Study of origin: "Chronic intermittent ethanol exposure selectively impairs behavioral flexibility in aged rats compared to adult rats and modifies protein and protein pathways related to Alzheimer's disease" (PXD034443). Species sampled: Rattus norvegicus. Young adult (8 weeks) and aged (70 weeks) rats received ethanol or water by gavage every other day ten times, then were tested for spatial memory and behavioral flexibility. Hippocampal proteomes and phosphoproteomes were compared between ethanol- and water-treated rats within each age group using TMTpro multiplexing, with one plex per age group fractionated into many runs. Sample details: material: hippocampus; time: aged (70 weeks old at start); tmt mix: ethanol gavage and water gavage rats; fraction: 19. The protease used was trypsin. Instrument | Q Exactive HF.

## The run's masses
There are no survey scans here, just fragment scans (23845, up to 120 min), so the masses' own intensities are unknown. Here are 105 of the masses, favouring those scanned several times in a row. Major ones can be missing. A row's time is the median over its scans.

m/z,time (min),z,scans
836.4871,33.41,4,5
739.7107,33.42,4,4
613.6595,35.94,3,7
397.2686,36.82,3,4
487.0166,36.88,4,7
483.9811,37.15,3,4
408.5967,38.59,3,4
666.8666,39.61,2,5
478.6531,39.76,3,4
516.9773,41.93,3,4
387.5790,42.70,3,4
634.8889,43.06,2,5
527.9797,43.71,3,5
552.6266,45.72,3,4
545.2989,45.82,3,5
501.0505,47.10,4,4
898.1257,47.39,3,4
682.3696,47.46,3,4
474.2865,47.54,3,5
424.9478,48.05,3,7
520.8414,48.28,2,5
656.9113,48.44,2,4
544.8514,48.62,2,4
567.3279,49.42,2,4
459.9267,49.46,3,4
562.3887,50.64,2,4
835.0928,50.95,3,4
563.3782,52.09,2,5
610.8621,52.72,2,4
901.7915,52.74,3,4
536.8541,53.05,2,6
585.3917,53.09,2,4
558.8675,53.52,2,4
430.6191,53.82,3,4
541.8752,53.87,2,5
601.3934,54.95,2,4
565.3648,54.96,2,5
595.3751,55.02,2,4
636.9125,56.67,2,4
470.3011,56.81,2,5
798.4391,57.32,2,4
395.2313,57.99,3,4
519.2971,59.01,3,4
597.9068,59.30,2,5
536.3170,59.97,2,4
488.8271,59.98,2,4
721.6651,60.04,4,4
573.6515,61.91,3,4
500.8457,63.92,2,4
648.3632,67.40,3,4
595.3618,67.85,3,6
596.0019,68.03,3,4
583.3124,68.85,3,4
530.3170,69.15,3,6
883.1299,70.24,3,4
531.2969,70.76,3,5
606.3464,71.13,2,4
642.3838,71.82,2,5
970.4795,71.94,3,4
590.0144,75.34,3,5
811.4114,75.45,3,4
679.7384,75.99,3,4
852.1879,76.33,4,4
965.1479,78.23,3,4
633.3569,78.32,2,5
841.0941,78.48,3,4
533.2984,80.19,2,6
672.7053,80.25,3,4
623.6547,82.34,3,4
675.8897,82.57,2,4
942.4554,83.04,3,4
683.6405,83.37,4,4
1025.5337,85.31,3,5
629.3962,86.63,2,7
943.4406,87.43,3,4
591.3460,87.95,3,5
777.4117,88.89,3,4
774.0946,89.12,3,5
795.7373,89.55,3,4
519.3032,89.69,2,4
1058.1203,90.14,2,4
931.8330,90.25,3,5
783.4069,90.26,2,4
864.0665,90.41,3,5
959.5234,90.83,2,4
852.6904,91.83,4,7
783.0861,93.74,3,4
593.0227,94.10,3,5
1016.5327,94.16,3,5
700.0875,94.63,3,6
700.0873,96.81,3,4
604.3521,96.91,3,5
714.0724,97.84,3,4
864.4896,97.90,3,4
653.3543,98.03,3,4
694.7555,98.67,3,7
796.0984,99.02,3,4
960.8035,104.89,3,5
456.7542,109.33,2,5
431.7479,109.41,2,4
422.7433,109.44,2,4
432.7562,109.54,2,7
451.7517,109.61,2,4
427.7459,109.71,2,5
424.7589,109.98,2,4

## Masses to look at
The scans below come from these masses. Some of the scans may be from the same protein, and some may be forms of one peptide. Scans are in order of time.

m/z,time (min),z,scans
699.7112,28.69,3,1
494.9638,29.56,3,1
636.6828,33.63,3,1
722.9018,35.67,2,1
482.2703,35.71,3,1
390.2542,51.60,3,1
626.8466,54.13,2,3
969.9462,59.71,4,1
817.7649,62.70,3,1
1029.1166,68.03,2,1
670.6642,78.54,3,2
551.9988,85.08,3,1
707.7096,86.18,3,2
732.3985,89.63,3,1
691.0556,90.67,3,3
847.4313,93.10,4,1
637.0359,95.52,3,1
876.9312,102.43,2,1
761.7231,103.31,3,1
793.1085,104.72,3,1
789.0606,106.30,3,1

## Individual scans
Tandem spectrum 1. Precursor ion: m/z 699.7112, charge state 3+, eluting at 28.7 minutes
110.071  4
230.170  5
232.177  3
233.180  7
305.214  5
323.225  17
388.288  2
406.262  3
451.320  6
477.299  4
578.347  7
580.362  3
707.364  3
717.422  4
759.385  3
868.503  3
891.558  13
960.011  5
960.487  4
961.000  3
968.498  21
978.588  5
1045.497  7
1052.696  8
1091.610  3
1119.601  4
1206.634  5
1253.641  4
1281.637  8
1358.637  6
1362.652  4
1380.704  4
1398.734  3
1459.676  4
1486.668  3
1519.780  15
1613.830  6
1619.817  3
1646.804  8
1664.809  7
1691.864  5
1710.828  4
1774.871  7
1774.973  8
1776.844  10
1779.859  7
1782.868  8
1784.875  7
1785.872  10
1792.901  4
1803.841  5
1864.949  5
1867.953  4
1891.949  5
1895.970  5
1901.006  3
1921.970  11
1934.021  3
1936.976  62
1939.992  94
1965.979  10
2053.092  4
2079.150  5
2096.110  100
Fragment ions: 110.071 = immonium H | 305.214 = tag ion | 406.262 = b1 | 451.320 = y1 | 477.299 = b2 | 578.347 = b3 | 580.362 = y2 | 717.422 = y3 | 759.385 = b11²⁺ | 1253.641 = a9 | 1281.637 = b9 | 1380.704 = b10 | 1519.780 = y10 | 1646.804 = b12 | 1691.864 = y12
Peptide: [TMTpro]-TATPQQAQEVHEK[TMTpro] plus a sodium ion in place of a proton (+21.982 Da), site not determined
ID confidence: low
Protein: Triosephosphate isomerase (Tpi1, P48500), if the peptide is right

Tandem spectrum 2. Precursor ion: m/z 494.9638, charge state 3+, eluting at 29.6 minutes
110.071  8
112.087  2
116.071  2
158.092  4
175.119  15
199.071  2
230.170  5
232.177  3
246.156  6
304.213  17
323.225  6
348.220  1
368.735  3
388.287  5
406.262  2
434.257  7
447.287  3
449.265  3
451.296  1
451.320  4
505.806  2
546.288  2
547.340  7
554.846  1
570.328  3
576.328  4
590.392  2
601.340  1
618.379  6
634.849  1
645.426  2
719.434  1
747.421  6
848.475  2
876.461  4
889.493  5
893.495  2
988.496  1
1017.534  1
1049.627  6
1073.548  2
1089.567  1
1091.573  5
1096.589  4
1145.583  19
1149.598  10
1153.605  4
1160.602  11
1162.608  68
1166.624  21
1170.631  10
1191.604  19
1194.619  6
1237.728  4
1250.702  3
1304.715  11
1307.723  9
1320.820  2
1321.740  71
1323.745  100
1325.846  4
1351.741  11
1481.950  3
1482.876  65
Fragment ions: 112.087 = immonium R-NH3 | 158.092 = y1-NH3 | 175.119 = y1 | 304.213 = y2²⁺ | 368.735 = y3²⁺ | 406.262 = a1 | 434.257 = b1 | 547.340 = b2 | 618.379 = b3 | 719.434 = y3-NH3 | 747.421 = b4 | 848.475 = y4-NH3 | 876.461 = b5 | 1049.627 = y6 | 1482.876 = precursor
Peptide: [TMTpro]-ELAEEK[TMTpro]R
ID confidence: medium
Other contenders: [TMTpro]-EIAEEK[TMTpro]R (very low)
The sequence fits with Ile and with Leu.
Protein: Ferritin light chain 1 (Ftl1, P02793) (or a close relative)

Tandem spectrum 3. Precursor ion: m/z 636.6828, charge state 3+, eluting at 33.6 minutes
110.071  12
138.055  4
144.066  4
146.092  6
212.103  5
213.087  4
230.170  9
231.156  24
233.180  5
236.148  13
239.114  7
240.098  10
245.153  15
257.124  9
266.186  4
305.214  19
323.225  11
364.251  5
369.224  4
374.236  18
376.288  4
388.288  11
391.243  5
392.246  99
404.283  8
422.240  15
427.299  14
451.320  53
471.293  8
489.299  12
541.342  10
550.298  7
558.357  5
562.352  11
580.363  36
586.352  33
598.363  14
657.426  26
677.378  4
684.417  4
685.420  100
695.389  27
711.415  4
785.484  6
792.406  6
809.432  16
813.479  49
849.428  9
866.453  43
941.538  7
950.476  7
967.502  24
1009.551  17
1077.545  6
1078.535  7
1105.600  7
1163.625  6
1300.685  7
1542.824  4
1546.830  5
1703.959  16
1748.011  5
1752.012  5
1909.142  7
Fragment ions: 257.124 = internal QQ | 305.214 = tag ion | 364.251 = a1 | 392.246 = b1 | 422.240 = internal PPVQ | 451.320 = y1 | 471.293 = b2-H2O | 489.299 = b2 | 550.298 = internal PPVQQ | 558.357 = a3 | 562.352 = y2-H2O | 580.363 = y2 | 586.352 = b3 | 657.426 = a4 | 677.378 = y3-H2O | 685.420 = b4 | 695.389 = y3 | 785.484 = a5 | 792.406 = y4-NH3 | 809.432 = y4 | 813.479 = b5 | 849.428 = y5-NH3 | 866.453 = y5 | 941.538 = b6 | 950.476 = y6-NH3 | 967.502 = y6 | 1077.545 = y7-H2O | 1078.535 = y7-NH3
Peptide: [TMTpro]-SPPVQQTGNDEK[TMTpro]
ID confidence: high
Protein: PDZ domain containing 4 (Pdzd4, D3ZLI9)

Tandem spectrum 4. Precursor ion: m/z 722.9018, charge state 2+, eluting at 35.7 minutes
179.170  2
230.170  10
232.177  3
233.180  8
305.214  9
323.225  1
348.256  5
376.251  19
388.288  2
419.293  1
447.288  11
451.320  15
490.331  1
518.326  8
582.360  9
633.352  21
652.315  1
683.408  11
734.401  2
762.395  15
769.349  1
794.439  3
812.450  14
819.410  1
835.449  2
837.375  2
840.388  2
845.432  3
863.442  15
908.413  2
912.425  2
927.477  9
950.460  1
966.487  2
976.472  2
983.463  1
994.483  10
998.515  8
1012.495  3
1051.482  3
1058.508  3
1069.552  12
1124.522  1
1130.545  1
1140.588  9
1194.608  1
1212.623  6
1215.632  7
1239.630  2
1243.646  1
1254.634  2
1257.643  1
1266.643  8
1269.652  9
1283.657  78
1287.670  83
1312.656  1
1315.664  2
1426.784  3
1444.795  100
Fragment ions: 305.214 = tag ion | 348.256 = a1 | 376.251 = b1 | 419.293 = a2 | 447.288 = b2 | 451.320 = y1 | 490.331 = a3 | 518.326 = b3 | 582.360 = y2 | 633.352 = b4 | 683.408 = y3 | 734.401 = a5 | 762.395 = b5 | 794.439 = y4-H2O | 812.450 = y4 | 835.449 = a6 | 845.432 = b6-H2O | 863.442 = b6 | 927.477 = y5 | 966.487 = a7 | 976.472 = b7-H2O | 994.483 = b7 | 998.515 = y6 | 1069.552 = y7 | 1444.795 = precursor
Peptide: [TMTpro]-AAADETMK[TMTpro]
ID confidence: high
Protein: Calcium/calmodulin-dependent protein kinase type IV (Camk4, P13234)

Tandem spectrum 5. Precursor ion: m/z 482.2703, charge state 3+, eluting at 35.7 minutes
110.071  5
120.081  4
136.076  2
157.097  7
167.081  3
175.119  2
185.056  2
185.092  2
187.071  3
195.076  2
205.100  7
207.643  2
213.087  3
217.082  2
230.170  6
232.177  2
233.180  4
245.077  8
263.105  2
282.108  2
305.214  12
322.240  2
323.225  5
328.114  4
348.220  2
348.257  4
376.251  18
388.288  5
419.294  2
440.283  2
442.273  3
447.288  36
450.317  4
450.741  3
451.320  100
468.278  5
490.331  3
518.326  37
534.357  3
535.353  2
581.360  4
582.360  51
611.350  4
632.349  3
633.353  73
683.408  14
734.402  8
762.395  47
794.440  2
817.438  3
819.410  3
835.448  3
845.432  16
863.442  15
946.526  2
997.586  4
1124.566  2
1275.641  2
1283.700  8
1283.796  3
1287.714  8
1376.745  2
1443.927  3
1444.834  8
Same neutral mass as scan 4, in a different charge state and at about the same time. Recurring here: scan 4's b2, b3, b4, b5, b6, y1, y2 and y3.
Fragment ions: 187.071 = internal AD | 217.082 = internal DE-CO | 245.077 = internal DE | 305.214 = tag ion | 348.257 = a1 | 376.251 = b1 | 419.294 = a2 | 447.288 = b2 | 451.320 = y1 | 490.331 = a3 | 518.326 = b3 | 582.360 = y2 | 633.353 = b4 | 683.408 = y3 | 734.402 = a5 | 762.395 = b5 | 794.440 = y4-H2O | 835.448 = a6 | 845.432 = b6-H2O | 863.442 = b6
Peptide: [TMTpro]-AAADETMK[TMTpro]
ID confidence: high
Protein: Calcium/calmodulin-dependent protein kinase type IV (Camk4, P13234)

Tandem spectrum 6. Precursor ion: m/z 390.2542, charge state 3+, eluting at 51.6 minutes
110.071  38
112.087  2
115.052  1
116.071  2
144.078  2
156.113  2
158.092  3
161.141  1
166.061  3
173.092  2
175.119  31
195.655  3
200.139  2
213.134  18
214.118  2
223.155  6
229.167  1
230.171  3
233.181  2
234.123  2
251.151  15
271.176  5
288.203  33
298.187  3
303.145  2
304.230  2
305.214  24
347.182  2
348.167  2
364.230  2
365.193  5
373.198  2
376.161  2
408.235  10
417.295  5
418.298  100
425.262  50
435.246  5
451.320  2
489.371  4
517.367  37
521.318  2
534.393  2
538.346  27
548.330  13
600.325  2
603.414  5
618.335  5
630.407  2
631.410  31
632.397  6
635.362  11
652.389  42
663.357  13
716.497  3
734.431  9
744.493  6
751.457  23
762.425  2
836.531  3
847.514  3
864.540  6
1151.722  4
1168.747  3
Fragment ions: 110.071 = immonium H | 112.087 = immonium R-NH3 | 158.092 = y1-NH3 | 175.119 = y1 | 213.134 = y3²⁺ | 214.118 = internal VN | 223.155 = internal LH-CO | 251.151 = internal LH | 271.176 = y2-NH3 | 288.203 = y2 | 305.214 = tag ion | 365.193 = internal NLH | 408.235 = y3-NH3 | 418.298 = b1 | 425.262 = y3 | 489.371 = a2 | 517.367 = b2 | 521.318 = y4-NH3 | 538.346 = y4 | 603.414 = a3 | 631.410 = b3 | 635.362 = y5-NH3 | 652.389 = y5 | 716.497 = a4 | 734.431 = y6-NH3 | 744.493 = b4 | 751.457 = y6 | 1168.747 = precursor
Peptide: [TMTpro]-LVNLHLR
ID confidence: high
Protein: Ferritin light chain 1 (Ftl1, P02793) (or a close relative)

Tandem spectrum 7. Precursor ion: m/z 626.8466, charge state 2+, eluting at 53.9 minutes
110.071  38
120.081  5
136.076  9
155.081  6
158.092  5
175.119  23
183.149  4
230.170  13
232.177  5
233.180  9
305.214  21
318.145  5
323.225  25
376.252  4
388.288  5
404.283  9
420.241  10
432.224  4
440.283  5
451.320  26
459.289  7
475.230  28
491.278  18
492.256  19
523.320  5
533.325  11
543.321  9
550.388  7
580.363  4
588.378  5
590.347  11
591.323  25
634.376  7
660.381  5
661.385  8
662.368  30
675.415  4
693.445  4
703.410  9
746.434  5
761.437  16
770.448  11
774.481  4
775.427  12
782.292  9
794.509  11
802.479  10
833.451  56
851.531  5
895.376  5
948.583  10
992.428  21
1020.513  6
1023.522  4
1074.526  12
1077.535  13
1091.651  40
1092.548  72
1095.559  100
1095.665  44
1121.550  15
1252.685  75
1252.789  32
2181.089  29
Fragment ions: 136.076 = immonium Y | 158.092 = y1-NH3 | 175.119 = y1 | 305.214 = tag ion | 318.145 = internal PGY | 420.241 = b1 | 475.230 = y4-NH3 | 492.256 = y4 | 533.325 = b2 | 591.323 = y5 | 634.376 = a3 | 662.368 = b3 | 761.437 = b4 | 833.451 = y7 | 1252.685 = precursor
Peptide: [TMTpro]-DLEVPGYR
ID confidence: high
Protein: Plexin-A4 (Plxna4, D3ZES7)

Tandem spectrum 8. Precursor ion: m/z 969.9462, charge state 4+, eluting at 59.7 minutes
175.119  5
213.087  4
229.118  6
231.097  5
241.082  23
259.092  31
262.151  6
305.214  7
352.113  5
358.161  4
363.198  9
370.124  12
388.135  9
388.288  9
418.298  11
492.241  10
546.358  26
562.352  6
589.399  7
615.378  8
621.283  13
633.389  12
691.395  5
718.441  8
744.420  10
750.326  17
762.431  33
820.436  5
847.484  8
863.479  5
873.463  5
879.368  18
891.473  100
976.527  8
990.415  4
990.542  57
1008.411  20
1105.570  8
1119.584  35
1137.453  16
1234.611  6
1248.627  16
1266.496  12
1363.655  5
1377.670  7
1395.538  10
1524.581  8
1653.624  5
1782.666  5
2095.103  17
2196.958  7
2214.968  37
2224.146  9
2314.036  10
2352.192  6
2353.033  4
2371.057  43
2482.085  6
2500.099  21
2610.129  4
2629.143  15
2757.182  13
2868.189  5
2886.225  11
Fragment ions: 175.119 = y1 | 213.087 = internal ET-H2O | 229.118 = internal EV | 231.097 = internal ET | 241.082 = internal EE-H2O | 259.092 = internal EE | 262.151 = y2 | 305.214 = tag ion | 358.161 = internal EEV | 363.198 = y3 | 370.124 = internal EEE-H2O | 388.135 = internal EEE | 418.298 = b1 | 492.241 = y4 | 546.358 = b2 | 562.352 = internal K[TMTpro]E | 589.399 = internal GVK[TMTpro] | 615.378 = b3-H2O | 621.283 = y5 | 633.389 = b3 | 691.395 = internal K[TMTpro]EE | 718.441 = internal EGVK[TMTpro] | 744.420 = b4-H2O | 750.326 = y6 | 762.431 = b4 | 820.436 = internal K[TMTpro]EEE | 863.479 = a5 | 873.463 = b5-H2O | 879.368 = y7 | 891.473 = b5 | 990.542 = b6 | 1008.411 = y8 | 1119.584 = b7 | 1137.453 = y9 | 1248.627 = b8 | 1266.496 = y10 | 1377.670 = b9 | 1395.538 = y11 | 1524.581 = y12 | 1653.624 = y13 | 1782.666 = y14 | 2095.103 = b13 | 2196.958 = y15-H2O | 2214.968 = y15 | 2224.146 = b14 | 2314.036 = y16 | 2353.033 = y17-H2O | 2371.057 = y17 | 2482.085 = y18-H2O | 2500.099 = y18 | 2629.143 = y19
Peptide: [TMTpro]-LQSEEVEEEEGVK[TMTpro]EEEEEEEEEEETSR
ID confidence: high
Protein: Calcium/calmodulin-dependent protein kinase type IV (Camk4, P13234)

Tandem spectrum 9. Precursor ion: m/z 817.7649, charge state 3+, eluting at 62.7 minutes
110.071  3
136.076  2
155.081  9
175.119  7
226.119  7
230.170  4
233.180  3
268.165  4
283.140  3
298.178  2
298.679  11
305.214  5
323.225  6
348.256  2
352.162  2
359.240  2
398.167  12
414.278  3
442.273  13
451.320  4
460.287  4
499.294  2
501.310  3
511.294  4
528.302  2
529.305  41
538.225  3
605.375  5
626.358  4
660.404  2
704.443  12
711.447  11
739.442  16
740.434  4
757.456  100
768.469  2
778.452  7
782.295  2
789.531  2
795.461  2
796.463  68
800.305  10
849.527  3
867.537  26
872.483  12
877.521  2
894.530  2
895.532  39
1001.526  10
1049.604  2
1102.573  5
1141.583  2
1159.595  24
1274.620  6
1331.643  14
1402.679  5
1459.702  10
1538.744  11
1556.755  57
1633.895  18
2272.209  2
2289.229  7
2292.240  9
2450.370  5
Fragment ions: 110.071 = immonium H | 155.081 = internal PG | 175.119 = y1 | 226.119 = internal PGA | 268.165 = internal PLG | 283.140 = internal PGAG | 298.178 = internal SPL | 305.214 = tag ion | 359.240 = y3 | 398.167 = internal PGAGD | 414.278 = a1 | 442.273 = b1 | 460.287 = y4 | 501.310 = a2 | 511.294 = b2-H2O | 529.305 = b2 | 626.358 = b3 | 660.404 = y6 | 711.447 = a4 | 739.442 = b4 | 740.434 = y7-NH3 | 757.456 = y7 | 768.469 = a5 | 778.452 = b5-H2O | 796.463 = b5 | 867.537 = a6 | 872.483 = y8 | 877.521 = b6-H2O | 895.532 = b6 | 1001.526 = y9 | 1049.604 = b8 | 1102.573 = y10 | 1141.583 = y11-H2O | 1159.595 = y11 | 1274.620 = y12 | 1331.643 = y13 | 1402.679 = y14 | 1459.702 = y15 | 1538.744 = y16-H2O | 1556.755 = y16
Peptide: [TMTpro]-HSPLGVPGAGDGTEDPSLTALR
ID confidence: high
Protein: Palmdelphin (Palmd, Q4KM62)

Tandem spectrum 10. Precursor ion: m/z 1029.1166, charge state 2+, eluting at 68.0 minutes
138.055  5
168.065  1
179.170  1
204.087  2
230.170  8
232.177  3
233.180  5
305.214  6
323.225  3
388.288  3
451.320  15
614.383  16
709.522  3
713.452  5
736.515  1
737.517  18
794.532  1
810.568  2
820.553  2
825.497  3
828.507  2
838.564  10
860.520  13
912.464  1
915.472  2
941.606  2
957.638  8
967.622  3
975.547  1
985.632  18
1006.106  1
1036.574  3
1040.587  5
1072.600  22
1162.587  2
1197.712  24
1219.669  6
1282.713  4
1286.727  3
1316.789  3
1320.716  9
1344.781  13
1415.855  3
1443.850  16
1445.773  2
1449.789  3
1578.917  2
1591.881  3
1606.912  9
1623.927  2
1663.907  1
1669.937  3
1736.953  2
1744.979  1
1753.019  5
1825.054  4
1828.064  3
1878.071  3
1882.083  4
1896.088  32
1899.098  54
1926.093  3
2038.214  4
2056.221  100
Fragment ions: 305.214 = tag ion | 451.320 = y1 | 614.383 = y2 | 709.522 = a1 | 713.452 = y3 | 737.517 = b1 | 810.568 = a2 | 820.553 = b2-H2O | 838.564 = b2 | 860.520 = y4 | 957.638 = a3 | 967.622 = b3-H2O | 975.547 = y5 | 985.632 = b3 | 1072.600 = y6 | 1197.712 = b5 | 1219.669 = y7 | 1316.789 = a6 | 1320.716 = y8 | 1344.781 = b6 | 1415.855 = a7 | 1443.850 = b7 | 1578.917 = a8 | 1606.912 = b8
Peptide: [TMTpro]-K[TMTpro]TFPDFVYK[TMTpro]
ID confidence: high
Protein: Dihydropyrimidinase-related protein 4 (Dpysl4, Q62951)

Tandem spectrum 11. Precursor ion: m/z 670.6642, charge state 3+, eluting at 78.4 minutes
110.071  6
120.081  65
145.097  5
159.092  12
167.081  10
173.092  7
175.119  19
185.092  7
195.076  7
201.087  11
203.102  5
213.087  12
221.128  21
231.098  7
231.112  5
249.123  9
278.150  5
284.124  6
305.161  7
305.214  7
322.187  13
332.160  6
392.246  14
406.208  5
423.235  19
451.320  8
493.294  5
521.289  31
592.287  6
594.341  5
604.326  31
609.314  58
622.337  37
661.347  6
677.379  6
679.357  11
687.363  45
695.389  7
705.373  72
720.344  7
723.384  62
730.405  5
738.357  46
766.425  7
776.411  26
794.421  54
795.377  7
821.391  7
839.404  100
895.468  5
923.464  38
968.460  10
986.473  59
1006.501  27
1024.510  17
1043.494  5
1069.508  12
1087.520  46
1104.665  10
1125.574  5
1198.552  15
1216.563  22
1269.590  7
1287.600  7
Fragment ions: 120.081 = immonium F | 145.097 = internal TA-CO | 159.092 = immonium W | 173.092 = internal TA | 175.119 = y1 | 185.092 = internal TT-H2O | 201.087 = internal AE | 203.102 = internal TT | 213.087 = internal ET-H2O | 221.128 = internal TF-CO | 231.098 = internal ET | 231.112 = internal TF-H2O | 249.123 = internal TF | 305.161 = y4²⁺ | 305.214 = tag ion | 322.187 = y2 | 392.246 = b1 | 406.208 = y3-NH3 | 423.235 = y3 | 493.294 = a2 | 521.289 = b2 | 592.287 = y4-NH3 | 594.341 = a3 | 604.326 = b3-H2O | 609.314 = y4 | 622.337 = b3 | 695.389 = a4 | 705.373 = b4-H2O | 720.344 = y5-H2O | 723.384 = b4 | 738.357 = y5 | 766.425 = a5 | 776.411 = b5-H2O | 794.421 = b5 | 821.391 = y6-H2O | 839.404 = y6 | 895.468 = a6 | 923.464 = b6 | 968.460 = y7-H2O | 986.473 = y7 | 1006.501 = b7-H2O | 1024.510 = b7 | 1069.508 = y8-H2O | 1087.520 = y8 | 1198.552 = y9-H2O | 1216.563 = y9 | 1269.590 = y10-H2O | 1287.600 = y10
Peptide: [TMTpro]-SETTAETFTEWTFR
ID confidence: high
Protein: Sodium channel regulatory subunit beta-1 (Scn1b, Q00954)

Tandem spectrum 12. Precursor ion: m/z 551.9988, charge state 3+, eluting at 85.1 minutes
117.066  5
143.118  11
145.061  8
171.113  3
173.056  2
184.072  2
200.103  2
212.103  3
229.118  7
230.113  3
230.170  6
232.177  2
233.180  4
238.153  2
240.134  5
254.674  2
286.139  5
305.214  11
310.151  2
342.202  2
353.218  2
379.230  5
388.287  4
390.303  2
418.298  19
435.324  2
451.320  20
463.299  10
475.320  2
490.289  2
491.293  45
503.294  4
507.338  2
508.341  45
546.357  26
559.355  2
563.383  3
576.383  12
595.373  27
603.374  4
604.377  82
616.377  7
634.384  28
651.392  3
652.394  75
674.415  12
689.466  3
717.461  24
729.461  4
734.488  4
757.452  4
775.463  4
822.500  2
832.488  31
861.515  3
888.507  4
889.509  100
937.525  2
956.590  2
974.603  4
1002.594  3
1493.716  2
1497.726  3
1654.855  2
Fragment ions: 117.066 = internal GS-CO | 143.118 = internal GI-CO | 145.061 = internal GS | 171.113 = internal GI | 173.056 = internal DG | 229.118 = internal LD | 254.674 = y2²⁺ | 286.139 = internal LDG | 305.214 = tag ion | 342.202 = internal LLD | 451.320 = y1 | 463.299 = a1 | 491.293 = b1 | 508.341 = y2 | 576.383 = a2 | 595.373 = y3 | 604.377 = b2 | 634.384 = y4-H2O | 652.394 = y4 | 689.466 = a3 | 717.461 = b3 | 822.500 = y6 | 832.488 = b4 | 861.515 = a5 | 889.509 = b5 | 937.525 = y7 | 974.603 = a6 | 1002.594 = b6
Peptide: [TMTpro]-WLLDGIGSGK[TMTpro]
ID confidence: high
Protein: Palmdelphin (Palmd, Q4KM62)

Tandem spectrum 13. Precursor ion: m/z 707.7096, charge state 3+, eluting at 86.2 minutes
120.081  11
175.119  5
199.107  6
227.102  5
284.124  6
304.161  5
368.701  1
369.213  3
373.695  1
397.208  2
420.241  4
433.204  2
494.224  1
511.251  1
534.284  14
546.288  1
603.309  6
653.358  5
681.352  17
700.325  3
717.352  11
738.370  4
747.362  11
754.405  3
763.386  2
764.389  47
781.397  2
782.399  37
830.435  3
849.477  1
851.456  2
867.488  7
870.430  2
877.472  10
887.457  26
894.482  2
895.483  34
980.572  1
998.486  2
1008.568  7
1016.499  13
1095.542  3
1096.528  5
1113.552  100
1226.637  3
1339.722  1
Fragment ions: 120.081 = immonium F | 175.119 = y1 | 199.107 = internal PE-CO | 227.102 = internal PE | 284.124 = internal PEG | 304.161 = y2 | 397.208 = internal IPEG | 420.241 = b1 | 433.204 = y3 | 511.251 = internal PEGIN | 534.284 = b2 | 546.288 = y4 | 603.309 = y5 | 653.358 = a3 | 681.352 = b3 | 700.325 = y6-NH3 | 717.352 = y6 | 754.405 = a4 | 764.389 = b4-H2O | 782.399 = b4 | 830.435 = y7 | 867.488 = a5 | 870.430 = y8-NH3 | 877.472 = b5-H2O | 887.457 = y8 | 895.483 = b5 | 980.572 = a6 | 998.486 = y9-H2O | 1008.568 = b6 | 1016.499 = y9 | 1095.542 = y10-H2O | 1096.528 = y10-NH3 | 1113.552 = y10 | 1226.637 = y11 | 1339.722 = y12
Peptide: [TMTpro]-DNFTLIPEGINGIEER
ID confidence: high
Protein: Dihydropyrimidinase-related protein 4 (Dpysl4, Q62951)

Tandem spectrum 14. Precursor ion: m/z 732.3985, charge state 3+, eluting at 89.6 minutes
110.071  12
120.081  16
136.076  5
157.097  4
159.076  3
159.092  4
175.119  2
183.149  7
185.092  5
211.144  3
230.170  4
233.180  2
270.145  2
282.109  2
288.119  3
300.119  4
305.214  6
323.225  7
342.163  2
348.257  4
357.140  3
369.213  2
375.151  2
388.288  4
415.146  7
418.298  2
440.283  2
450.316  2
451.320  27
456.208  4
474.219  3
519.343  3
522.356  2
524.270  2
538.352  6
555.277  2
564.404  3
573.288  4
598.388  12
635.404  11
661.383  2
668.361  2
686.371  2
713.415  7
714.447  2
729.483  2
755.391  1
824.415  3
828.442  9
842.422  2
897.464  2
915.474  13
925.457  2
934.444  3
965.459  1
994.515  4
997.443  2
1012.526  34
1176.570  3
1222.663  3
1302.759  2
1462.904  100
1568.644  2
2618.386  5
Fragment ions: 120.081 = immonium F | 159.076 = b2 | 282.109 = internal PSD-H2O | 288.119 = b3 | 300.119 = internal PSD | 305.214 = tag ion | 357.140 = b4-H2O | 375.151 = b4 | 415.146 = internal PSDD | 451.320 = y1 | 456.208 = b5-H2O | 474.219 = b5 | 555.277 = b6-H2O | 573.288 = b6 | 598.388 = y2 | 668.361 = b7-H2O | 686.371 = b7 | 713.415 = y3 | 755.391 = b8-H2O | 828.442 = y4 | 842.422 = b9-H2O | 897.464 = y5-H2O | 915.474 = y5 | 994.515 = y6-H2O | 1012.526 = y6 | 1222.663 = y8
Peptide: TGESVVLSSIPLPSDDFK[TMTpro]
ID confidence: high
Protein: Palmdelphin (Palmd, Q4KM62)

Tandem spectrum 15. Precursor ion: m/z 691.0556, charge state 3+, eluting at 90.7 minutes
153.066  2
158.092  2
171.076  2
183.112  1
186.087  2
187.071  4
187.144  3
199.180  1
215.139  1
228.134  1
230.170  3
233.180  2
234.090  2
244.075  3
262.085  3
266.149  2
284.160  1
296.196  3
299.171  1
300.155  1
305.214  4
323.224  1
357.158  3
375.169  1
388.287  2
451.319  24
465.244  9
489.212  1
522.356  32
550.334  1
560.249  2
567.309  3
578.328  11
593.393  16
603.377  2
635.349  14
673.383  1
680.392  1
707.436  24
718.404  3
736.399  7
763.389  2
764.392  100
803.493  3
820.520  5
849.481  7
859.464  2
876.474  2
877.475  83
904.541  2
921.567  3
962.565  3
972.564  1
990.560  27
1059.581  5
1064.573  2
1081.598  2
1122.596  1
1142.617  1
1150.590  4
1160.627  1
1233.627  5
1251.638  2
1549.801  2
Fragment ions: 158.092 = internal NA-CO | 186.087 = internal NA | 187.071 = internal GE | 187.144 = internal TL-CO | 215.139 = internal TL | 228.134 = internal LN | 234.090 = internal C[Carbamidomethyl]T-CO | 244.075 = internal C[Carbamidomethyl]T-H2O | 262.085 = internal C[Carbamidomethyl]T | 299.171 = internal LNA | 300.155 = internal LGE | 305.214 = tag ion | 357.158 = internal IC[Carbamidomethyl]T-H2O | 375.169 = internal IC[Carbamidomethyl]T | 451.319 = y1 | 465.244 = b1 | 489.212 = internal C[Carbamidomethyl]TLN | 522.356 = y2 | 550.334 = a2 | 578.328 = b2 | 593.393 = y3 | 635.349 = b3 | 707.436 = y4 | 736.399 = a4 | 764.392 = b4 | 803.493 = y5-NH3 | 820.520 = y5 | 849.481 = a5 | 859.464 = b5-H2O | 877.475 = b5 | 904.541 = y6-NH3 | 921.567 = y6 | 962.565 = a6 | 990.560 = b6 | 1064.573 = y7-NH3 | 1081.598 = y7 | 1122.596 = a7 | 1150.590 = b7 | 1233.627 = b8-H2O | 1251.638 = b8 | 1549.801 = b11
Peptide: [TMTpro]-C[Carbamidomethyl]LGELIC[Carbamidomethyl]TLNAAK[TMTpro]
ID confidence: high
Protein: Triosephosphate isomerase (Tpi1, P48500)

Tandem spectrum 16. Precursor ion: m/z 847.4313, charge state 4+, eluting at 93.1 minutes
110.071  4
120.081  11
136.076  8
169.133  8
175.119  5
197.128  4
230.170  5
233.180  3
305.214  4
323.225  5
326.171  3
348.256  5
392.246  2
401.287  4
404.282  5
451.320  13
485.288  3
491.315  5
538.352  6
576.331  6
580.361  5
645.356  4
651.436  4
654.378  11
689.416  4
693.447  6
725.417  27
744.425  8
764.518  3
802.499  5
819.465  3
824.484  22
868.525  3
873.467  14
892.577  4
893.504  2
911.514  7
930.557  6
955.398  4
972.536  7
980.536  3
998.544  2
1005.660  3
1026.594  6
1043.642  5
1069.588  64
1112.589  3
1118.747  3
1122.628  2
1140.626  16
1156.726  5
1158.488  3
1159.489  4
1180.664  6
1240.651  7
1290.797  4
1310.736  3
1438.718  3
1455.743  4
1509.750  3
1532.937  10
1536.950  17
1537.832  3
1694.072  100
Fragment ions: 136.076 = immonium Y | 169.133 = internal PV-CO | 175.119 = y1 | 197.128 = internal PV | 305.214 = tag ion | 326.171 = internal PVE | 392.246 = b1 | 401.287 = y3 | 491.315 = b2 | 645.356 = y5 | 654.378 = b3 | 725.417 = b4 | 744.425 = y6 | 824.484 = b5 | 873.467 = y7 | 893.504 = b6-H2O | 911.514 = b6 | 972.536 = y8 | 980.536 = b7-H2O | 998.544 = b7 | 1069.588 = y9 | 1112.589 = b8 | 1140.626 = y10 | 1240.651 = b9 | 1310.736 = y12 | 1438.718 = b11-NH3 | 1455.743 = b11 | 1509.750 = b12-NH3
Peptide: [TMTpro]-SVYAVSSNQNTAYNGTDGLAPVEVEDLLR
ID confidence: high
Protein: Palmdelphin (Palmd, Q4KM62)
Probable second peptide in the scan: [TMTpro]-VGDIIQIISK[TMTpro], charge 2, m/z 847.54; its peaks: 451.320 = y1 | 538.352 = y2 | 576.331 = b3 | 651.436 = y3 | 689.416 = b4 | 764.518 = y4 | 802.499 = b5 | 892.577 = y5 | 930.557 = b6 | 1005.660 = y6 | 1043.642 = b7 | 1118.747 = y7 | 1156.726 = b8 | 1290.797 = y9

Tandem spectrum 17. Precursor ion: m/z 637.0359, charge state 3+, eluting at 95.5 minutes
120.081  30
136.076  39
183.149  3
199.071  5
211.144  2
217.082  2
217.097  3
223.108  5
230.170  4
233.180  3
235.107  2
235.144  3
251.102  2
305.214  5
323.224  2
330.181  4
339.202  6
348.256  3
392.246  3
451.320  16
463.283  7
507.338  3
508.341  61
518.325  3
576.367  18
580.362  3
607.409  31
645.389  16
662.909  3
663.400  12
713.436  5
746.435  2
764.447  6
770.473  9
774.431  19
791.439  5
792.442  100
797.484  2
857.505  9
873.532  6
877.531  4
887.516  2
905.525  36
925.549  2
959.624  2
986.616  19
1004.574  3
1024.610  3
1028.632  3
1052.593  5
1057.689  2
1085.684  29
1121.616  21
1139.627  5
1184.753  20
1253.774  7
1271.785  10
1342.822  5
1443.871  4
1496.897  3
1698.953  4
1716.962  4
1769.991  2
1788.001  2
Fragment ions: 120.081 = immonium F | 136.076 = immonium Y | 199.071 = internal SE-H2O | 217.082 = internal SE | 217.097 = internal FS-H2O | 223.108 = internal SY-CO | 235.107 = internal FS | 251.102 = internal SY | 305.214 = tag ion | 392.246 = b1 | 451.320 = y1 | 463.283 = b2 | 508.341 = y2 | 576.367 = b3 | 607.409 = y3 | 645.389 = b4-H2O | 663.400 = b4 | 764.447 = a5 | 770.473 = y4 | 774.431 = b5-H2O | 792.442 = b5 | 857.505 = y5 | 877.531 = a6 | 887.516 = b6-H2O | 905.525 = b6 | 1004.574 = y6 | 1052.593 = b7 | 1121.616 = b8-H2O | 1139.627 = b8
Peptide: [TMTpro]-SALSEIFSYVGK[TMTpro]
ID confidence: high
Protein: Plexin-A4 (Plxna4, D3ZES7)

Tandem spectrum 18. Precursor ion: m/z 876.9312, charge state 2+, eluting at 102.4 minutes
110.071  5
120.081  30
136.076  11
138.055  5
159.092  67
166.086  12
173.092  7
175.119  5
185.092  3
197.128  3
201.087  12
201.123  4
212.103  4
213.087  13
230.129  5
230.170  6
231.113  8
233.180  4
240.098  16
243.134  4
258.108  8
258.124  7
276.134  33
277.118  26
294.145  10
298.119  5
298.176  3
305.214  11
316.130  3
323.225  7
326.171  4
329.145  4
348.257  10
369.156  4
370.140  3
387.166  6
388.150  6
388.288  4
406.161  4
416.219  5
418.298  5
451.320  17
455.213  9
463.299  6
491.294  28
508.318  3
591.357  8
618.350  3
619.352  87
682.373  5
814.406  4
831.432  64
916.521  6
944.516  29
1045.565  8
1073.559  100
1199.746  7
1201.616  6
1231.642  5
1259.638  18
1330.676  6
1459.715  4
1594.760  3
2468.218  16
Fragment ions: 120.081 = immonium F | 159.092 = immonium W | 166.086 = y1 | 173.092 = internal AE-CO | 185.092 = internal PD-CO | 201.087 = internal AE | 213.087 = internal PD | 230.129 = internal WA-CO | 240.098 = internal EQ-H2O | 243.134 = internal IE | 258.108 = internal EQ | 258.124 = internal WA | 276.134 = y2-H2O | 277.118 = y2-NH3 | 294.145 = y2 | 298.119 = internal EW-H2O | 305.214 = tag ion | 316.130 = internal EW | 326.171 = internal PDI | 329.145 = internal AEQ | 369.156 = internal EWA-H2O | 387.166 = internal EWA | 406.161 = y3-NH3 | 455.213 = internal PDIE | 463.299 = a1 | 491.294 = b1 | 591.357 = a2 | 619.352 = b2 | 814.406 = b4-NH3 | 831.432 = b4 | 916.521 = a5 | 944.516 = b5 | 1045.565 = a6 | 1073.559 = b6 | 1231.642 = a7 | 1259.638 = b7 | 1330.676 = b8 | 1459.715 = b9
Peptide: [TMTpro]-WQPDIEWAEQF
ID confidence: high
Protein: NADH dehydrogenase [ubiquinone] iron-sulfur protein 2, mitochondrial (Ndufs2, Q641Y2)

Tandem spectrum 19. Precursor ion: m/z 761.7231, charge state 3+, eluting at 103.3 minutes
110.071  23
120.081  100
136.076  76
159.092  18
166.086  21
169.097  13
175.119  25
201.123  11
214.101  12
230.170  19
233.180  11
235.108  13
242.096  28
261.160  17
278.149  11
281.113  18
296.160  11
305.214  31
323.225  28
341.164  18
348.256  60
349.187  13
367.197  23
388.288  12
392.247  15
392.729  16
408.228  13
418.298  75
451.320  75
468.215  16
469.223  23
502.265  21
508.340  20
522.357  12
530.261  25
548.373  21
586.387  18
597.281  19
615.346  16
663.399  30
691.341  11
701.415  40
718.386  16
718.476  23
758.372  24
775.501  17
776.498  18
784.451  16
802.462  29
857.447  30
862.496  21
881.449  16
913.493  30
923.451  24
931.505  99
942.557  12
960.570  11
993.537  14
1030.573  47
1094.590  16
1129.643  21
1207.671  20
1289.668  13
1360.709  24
Fragment ions: 120.081 = immonium F | 136.076 = immonium Y | 166.086 = y1 | 169.097 = internal PA | 235.108 = internal AY | 278.149 = internal PPT-H2O | 281.113 = y2 | 296.160 = internal PPT | 305.214 = tag ion | 367.197 = internal APPT | 418.298 = b1 | 530.261 = internal PPTAY | 586.387 = b3 | 701.415 = b4 | 784.451 = b5-H2O | 802.462 = b5 | 913.493 = b6-H2O | 923.451 = y8 | 931.505 = b6 | 1030.573 = b7 | 1129.643 = b8 | 1289.668 = b9 | 1360.709 = b10
Peptide: [TMTpro]-LPADTEVVC[Carbamidomethyl]APPTAYIDF
ID confidence: high
Protein: Triosephosphate isomerase (Tpi1, P48500)

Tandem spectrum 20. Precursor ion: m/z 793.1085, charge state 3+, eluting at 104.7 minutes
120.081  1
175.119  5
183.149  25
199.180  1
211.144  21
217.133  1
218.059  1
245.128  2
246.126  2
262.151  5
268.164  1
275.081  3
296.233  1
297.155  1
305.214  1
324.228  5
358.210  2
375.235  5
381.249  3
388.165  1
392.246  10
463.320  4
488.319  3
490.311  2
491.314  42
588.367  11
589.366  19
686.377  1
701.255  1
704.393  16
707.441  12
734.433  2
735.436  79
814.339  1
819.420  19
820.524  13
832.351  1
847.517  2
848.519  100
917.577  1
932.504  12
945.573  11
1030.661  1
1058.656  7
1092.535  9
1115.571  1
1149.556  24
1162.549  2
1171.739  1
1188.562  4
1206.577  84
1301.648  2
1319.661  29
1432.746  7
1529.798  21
Fragment ions: 120.081 = immonium F | 175.119 = y1 | 183.149 = internal LP-CO | 211.144 = internal LP | 217.133 = internal PF-CO | 218.059 = internal GC[Carbamidomethyl] | 245.128 = internal PF | 262.151 = y2 | 275.081 = internal GGC[Carbamidomethyl] | 305.214 = tag ion | 324.228 = internal LPL | 358.210 = y3-NH3 | 375.235 = y3 | 381.249 = internal PLLG | 388.165 = internal LGGC[Carbamidomethyl] | 392.246 = b1 | 463.320 = a2 | 488.319 = y4 | 491.314 = b2 | 588.367 = b3 | 589.366 = y5 | 686.377 = y6-H2O | 704.393 = y6 | 707.441 = a4 | 735.436 = b4 | 819.420 = y7 | 820.524 = a5 | 848.519 = b5 | 917.577 = a6 | 932.504 = y8 | 945.573 = b6 | 1030.661 = a7 | 1058.656 = b7 | 1092.535 = y9 | 1149.556 = y10 | 1171.739 = b8 | 1188.562 = y11-H2O | 1206.577 = y11 | 1301.648 = y12-H2O | 1319.661 = y12 | 1432.746 = y13 | 1529.798 = y14
Peptide: [TMTpro]-SVPFLPLLGGC[Carbamidomethyl]IDDTILSR
ID confidence: high
Protein: Large ribosomal subunit protein uL10m (Mrpl10, P0C2C4)

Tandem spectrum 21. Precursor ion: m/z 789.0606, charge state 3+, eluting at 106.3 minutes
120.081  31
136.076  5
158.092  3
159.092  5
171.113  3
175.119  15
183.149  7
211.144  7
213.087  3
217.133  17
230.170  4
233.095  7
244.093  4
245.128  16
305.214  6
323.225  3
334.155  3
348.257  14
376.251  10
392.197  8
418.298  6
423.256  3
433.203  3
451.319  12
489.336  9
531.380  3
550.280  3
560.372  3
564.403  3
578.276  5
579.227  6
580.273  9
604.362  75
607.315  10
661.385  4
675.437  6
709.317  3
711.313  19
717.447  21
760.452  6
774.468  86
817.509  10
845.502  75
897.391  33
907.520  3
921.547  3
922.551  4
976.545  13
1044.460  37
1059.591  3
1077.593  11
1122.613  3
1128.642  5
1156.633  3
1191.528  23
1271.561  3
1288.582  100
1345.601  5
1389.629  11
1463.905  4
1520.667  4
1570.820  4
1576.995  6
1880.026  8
Fragment ions: 120.081 = immonium F | 158.092 = y1-NH3 | 159.092 = immonium W | 171.113 = internal IG | 175.119 = y1 | 217.133 = internal PF-CO | 233.095 = internal MT | 245.128 = internal PF | 305.214 = tag ion | 334.155 = internal FW | 348.257 = a1 | 376.251 = b1 | 392.197 = internal PFF | 433.203 = y3 | 489.336 = b2 | 578.276 = internal PFFW | 580.273 = y4 | 604.362 = b3 | 709.317 = internal PFFWM | 711.313 = y5 | 717.447 = b4 | 774.468 = b5 | 817.509 = a6 | 845.502 = b6 | 897.391 = y6 | 976.545 = b7 | 1044.460 = y7 | 1059.591 = b8-H2O | 1077.593 = b8 | 1156.633 = b9-H2O | 1191.528 = y8 | 1271.561 = y9-NH3 | 1288.582 = y9 | 1389.629 = y10 | 1520.667 = y11
Peptide: [TMTpro]-ALDIGAMTPFFWMFEER
ID confidence: high
Protein: NADH dehydrogenase [ubiquinone] iron-sulfur protein 2, mitochondrial (Ndufs2, Q641Y2)

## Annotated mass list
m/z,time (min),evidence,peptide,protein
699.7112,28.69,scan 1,"[TMTpro]-TATPQQAQEVHEK[TMTpro] plus a sodium ion in place of a proton (+21.982 Da), site not determined (only a guess)","Tpi1, if the peptide is right"
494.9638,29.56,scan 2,[TMTpro]-ELAEEK[TMTpro]R (I or L uncertain),Ftl1 (or a close relative)
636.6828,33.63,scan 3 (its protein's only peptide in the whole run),[TMTpro]-SPPVQQTGNDEK[TMTpro],Pdzd4 (rests on one peptide)
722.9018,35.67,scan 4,[TMTpro]-AAADETMK[TMTpro],Camk4
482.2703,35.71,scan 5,[TMTpro]-AAADETMK[TMTpro],Camk4
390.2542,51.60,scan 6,[TMTpro]-LVNLHLR,Ftl1 (or a close relative)
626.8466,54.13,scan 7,[TMTpro]-DLEVPGYR,Plxna4
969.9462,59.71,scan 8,[TMTpro]-LQSEEVEEEEGVK[TMTpro]EEEEEEEEEEETSR,Camk4
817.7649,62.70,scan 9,[TMTpro]-HSPLGVPGAGDGTEDPSLTALR,Palmd
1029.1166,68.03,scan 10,[TMTpro]-K[TMTpro]TFPDFVYK[TMTpro],Dpysl4
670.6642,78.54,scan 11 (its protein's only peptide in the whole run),[TMTpro]-SETTAETFTEWTFR,Scn1b (rests on one peptide)
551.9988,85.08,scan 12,[TMTpro]-WLLDGIGSGK[TMTpro],Palmd
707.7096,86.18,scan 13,[TMTpro]-DNFTLIPEGINGIEER,Dpysl4
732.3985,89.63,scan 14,TGESVVLSSIPLPSDDFK[TMTpro],Palmd
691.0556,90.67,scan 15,[TMTpro]-C[Carbamidomethyl]LGELIC[Carbamidomethyl]TLNAAK[TMTpro],Tpi1
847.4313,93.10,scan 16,[TMTpro]-SVYAVSSNQNTAYNGTDGLAPVEVEDLLR,Palmd
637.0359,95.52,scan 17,[TMTpro]-SALSEIFSYVGK[TMTpro],Plxna4
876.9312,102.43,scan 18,[TMTpro]-WQPDIEWAEQF,Ndufs2
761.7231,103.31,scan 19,[TMTpro]-LPADTEVVC[Carbamidomethyl]APPTAYIDF,Tpi1
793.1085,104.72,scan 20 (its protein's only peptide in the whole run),[TMTpro]-SVPFLPLLGGC[Carbamidomethyl]IDDTILSR,Mrpl10 (rests on one peptide)
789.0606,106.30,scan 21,[TMTpro]-ALDIGAMTPFFWMFEER,Ndufs2

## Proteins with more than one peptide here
- Scans 2 and 6: 2 peptides of Ferritin light chain 1 (Ftl1, P02793). These scans cover residues 20-26 and 54-60 of its 183 residues. Each could also come from a close relative.
- Scans 4, 5 and 8: 2 peptides of Calcium/calmodulin-dependent protein kinase type IV (Camk4, P13234). These scans cover residues 382-416 of its 474 residues.
- Scans 7 and 17: 2 peptides of Plexin-A4 (Plxna4, D3ZES7). These scans cover residues 1336-1343 and 1847-1858 of its 1893 residues.
- Scans 9, 12, 14 and 16: 4 peptides of Palmdelphin (Palmd, Q4KM62). These scans cover residues 50-59, 185-202, 215-243 and 519-540 of its 551 residues.
- Scans 10 and 13: 2 peptides of Dihydropyrimidinase-related protein 4 (Dpysl4, Q62951). These scans cover residues 338-353 and 464-472 of its 564 residues.
- Scans 15 and 19: 2 peptides of Triosephosphate isomerase (Tpi1, P48500). These scans cover residues 21-51 of its 249 residues. Scan 1 may belong here too.
- Scans 18 and 21: 2 peptides of NADH dehydrogenase [ubiquinone] iron-sulfur protein 2, mitochondrial (Ndufs2, Q641Y2). These scans cover residues 37-47 and 191-207 of its 463 residues.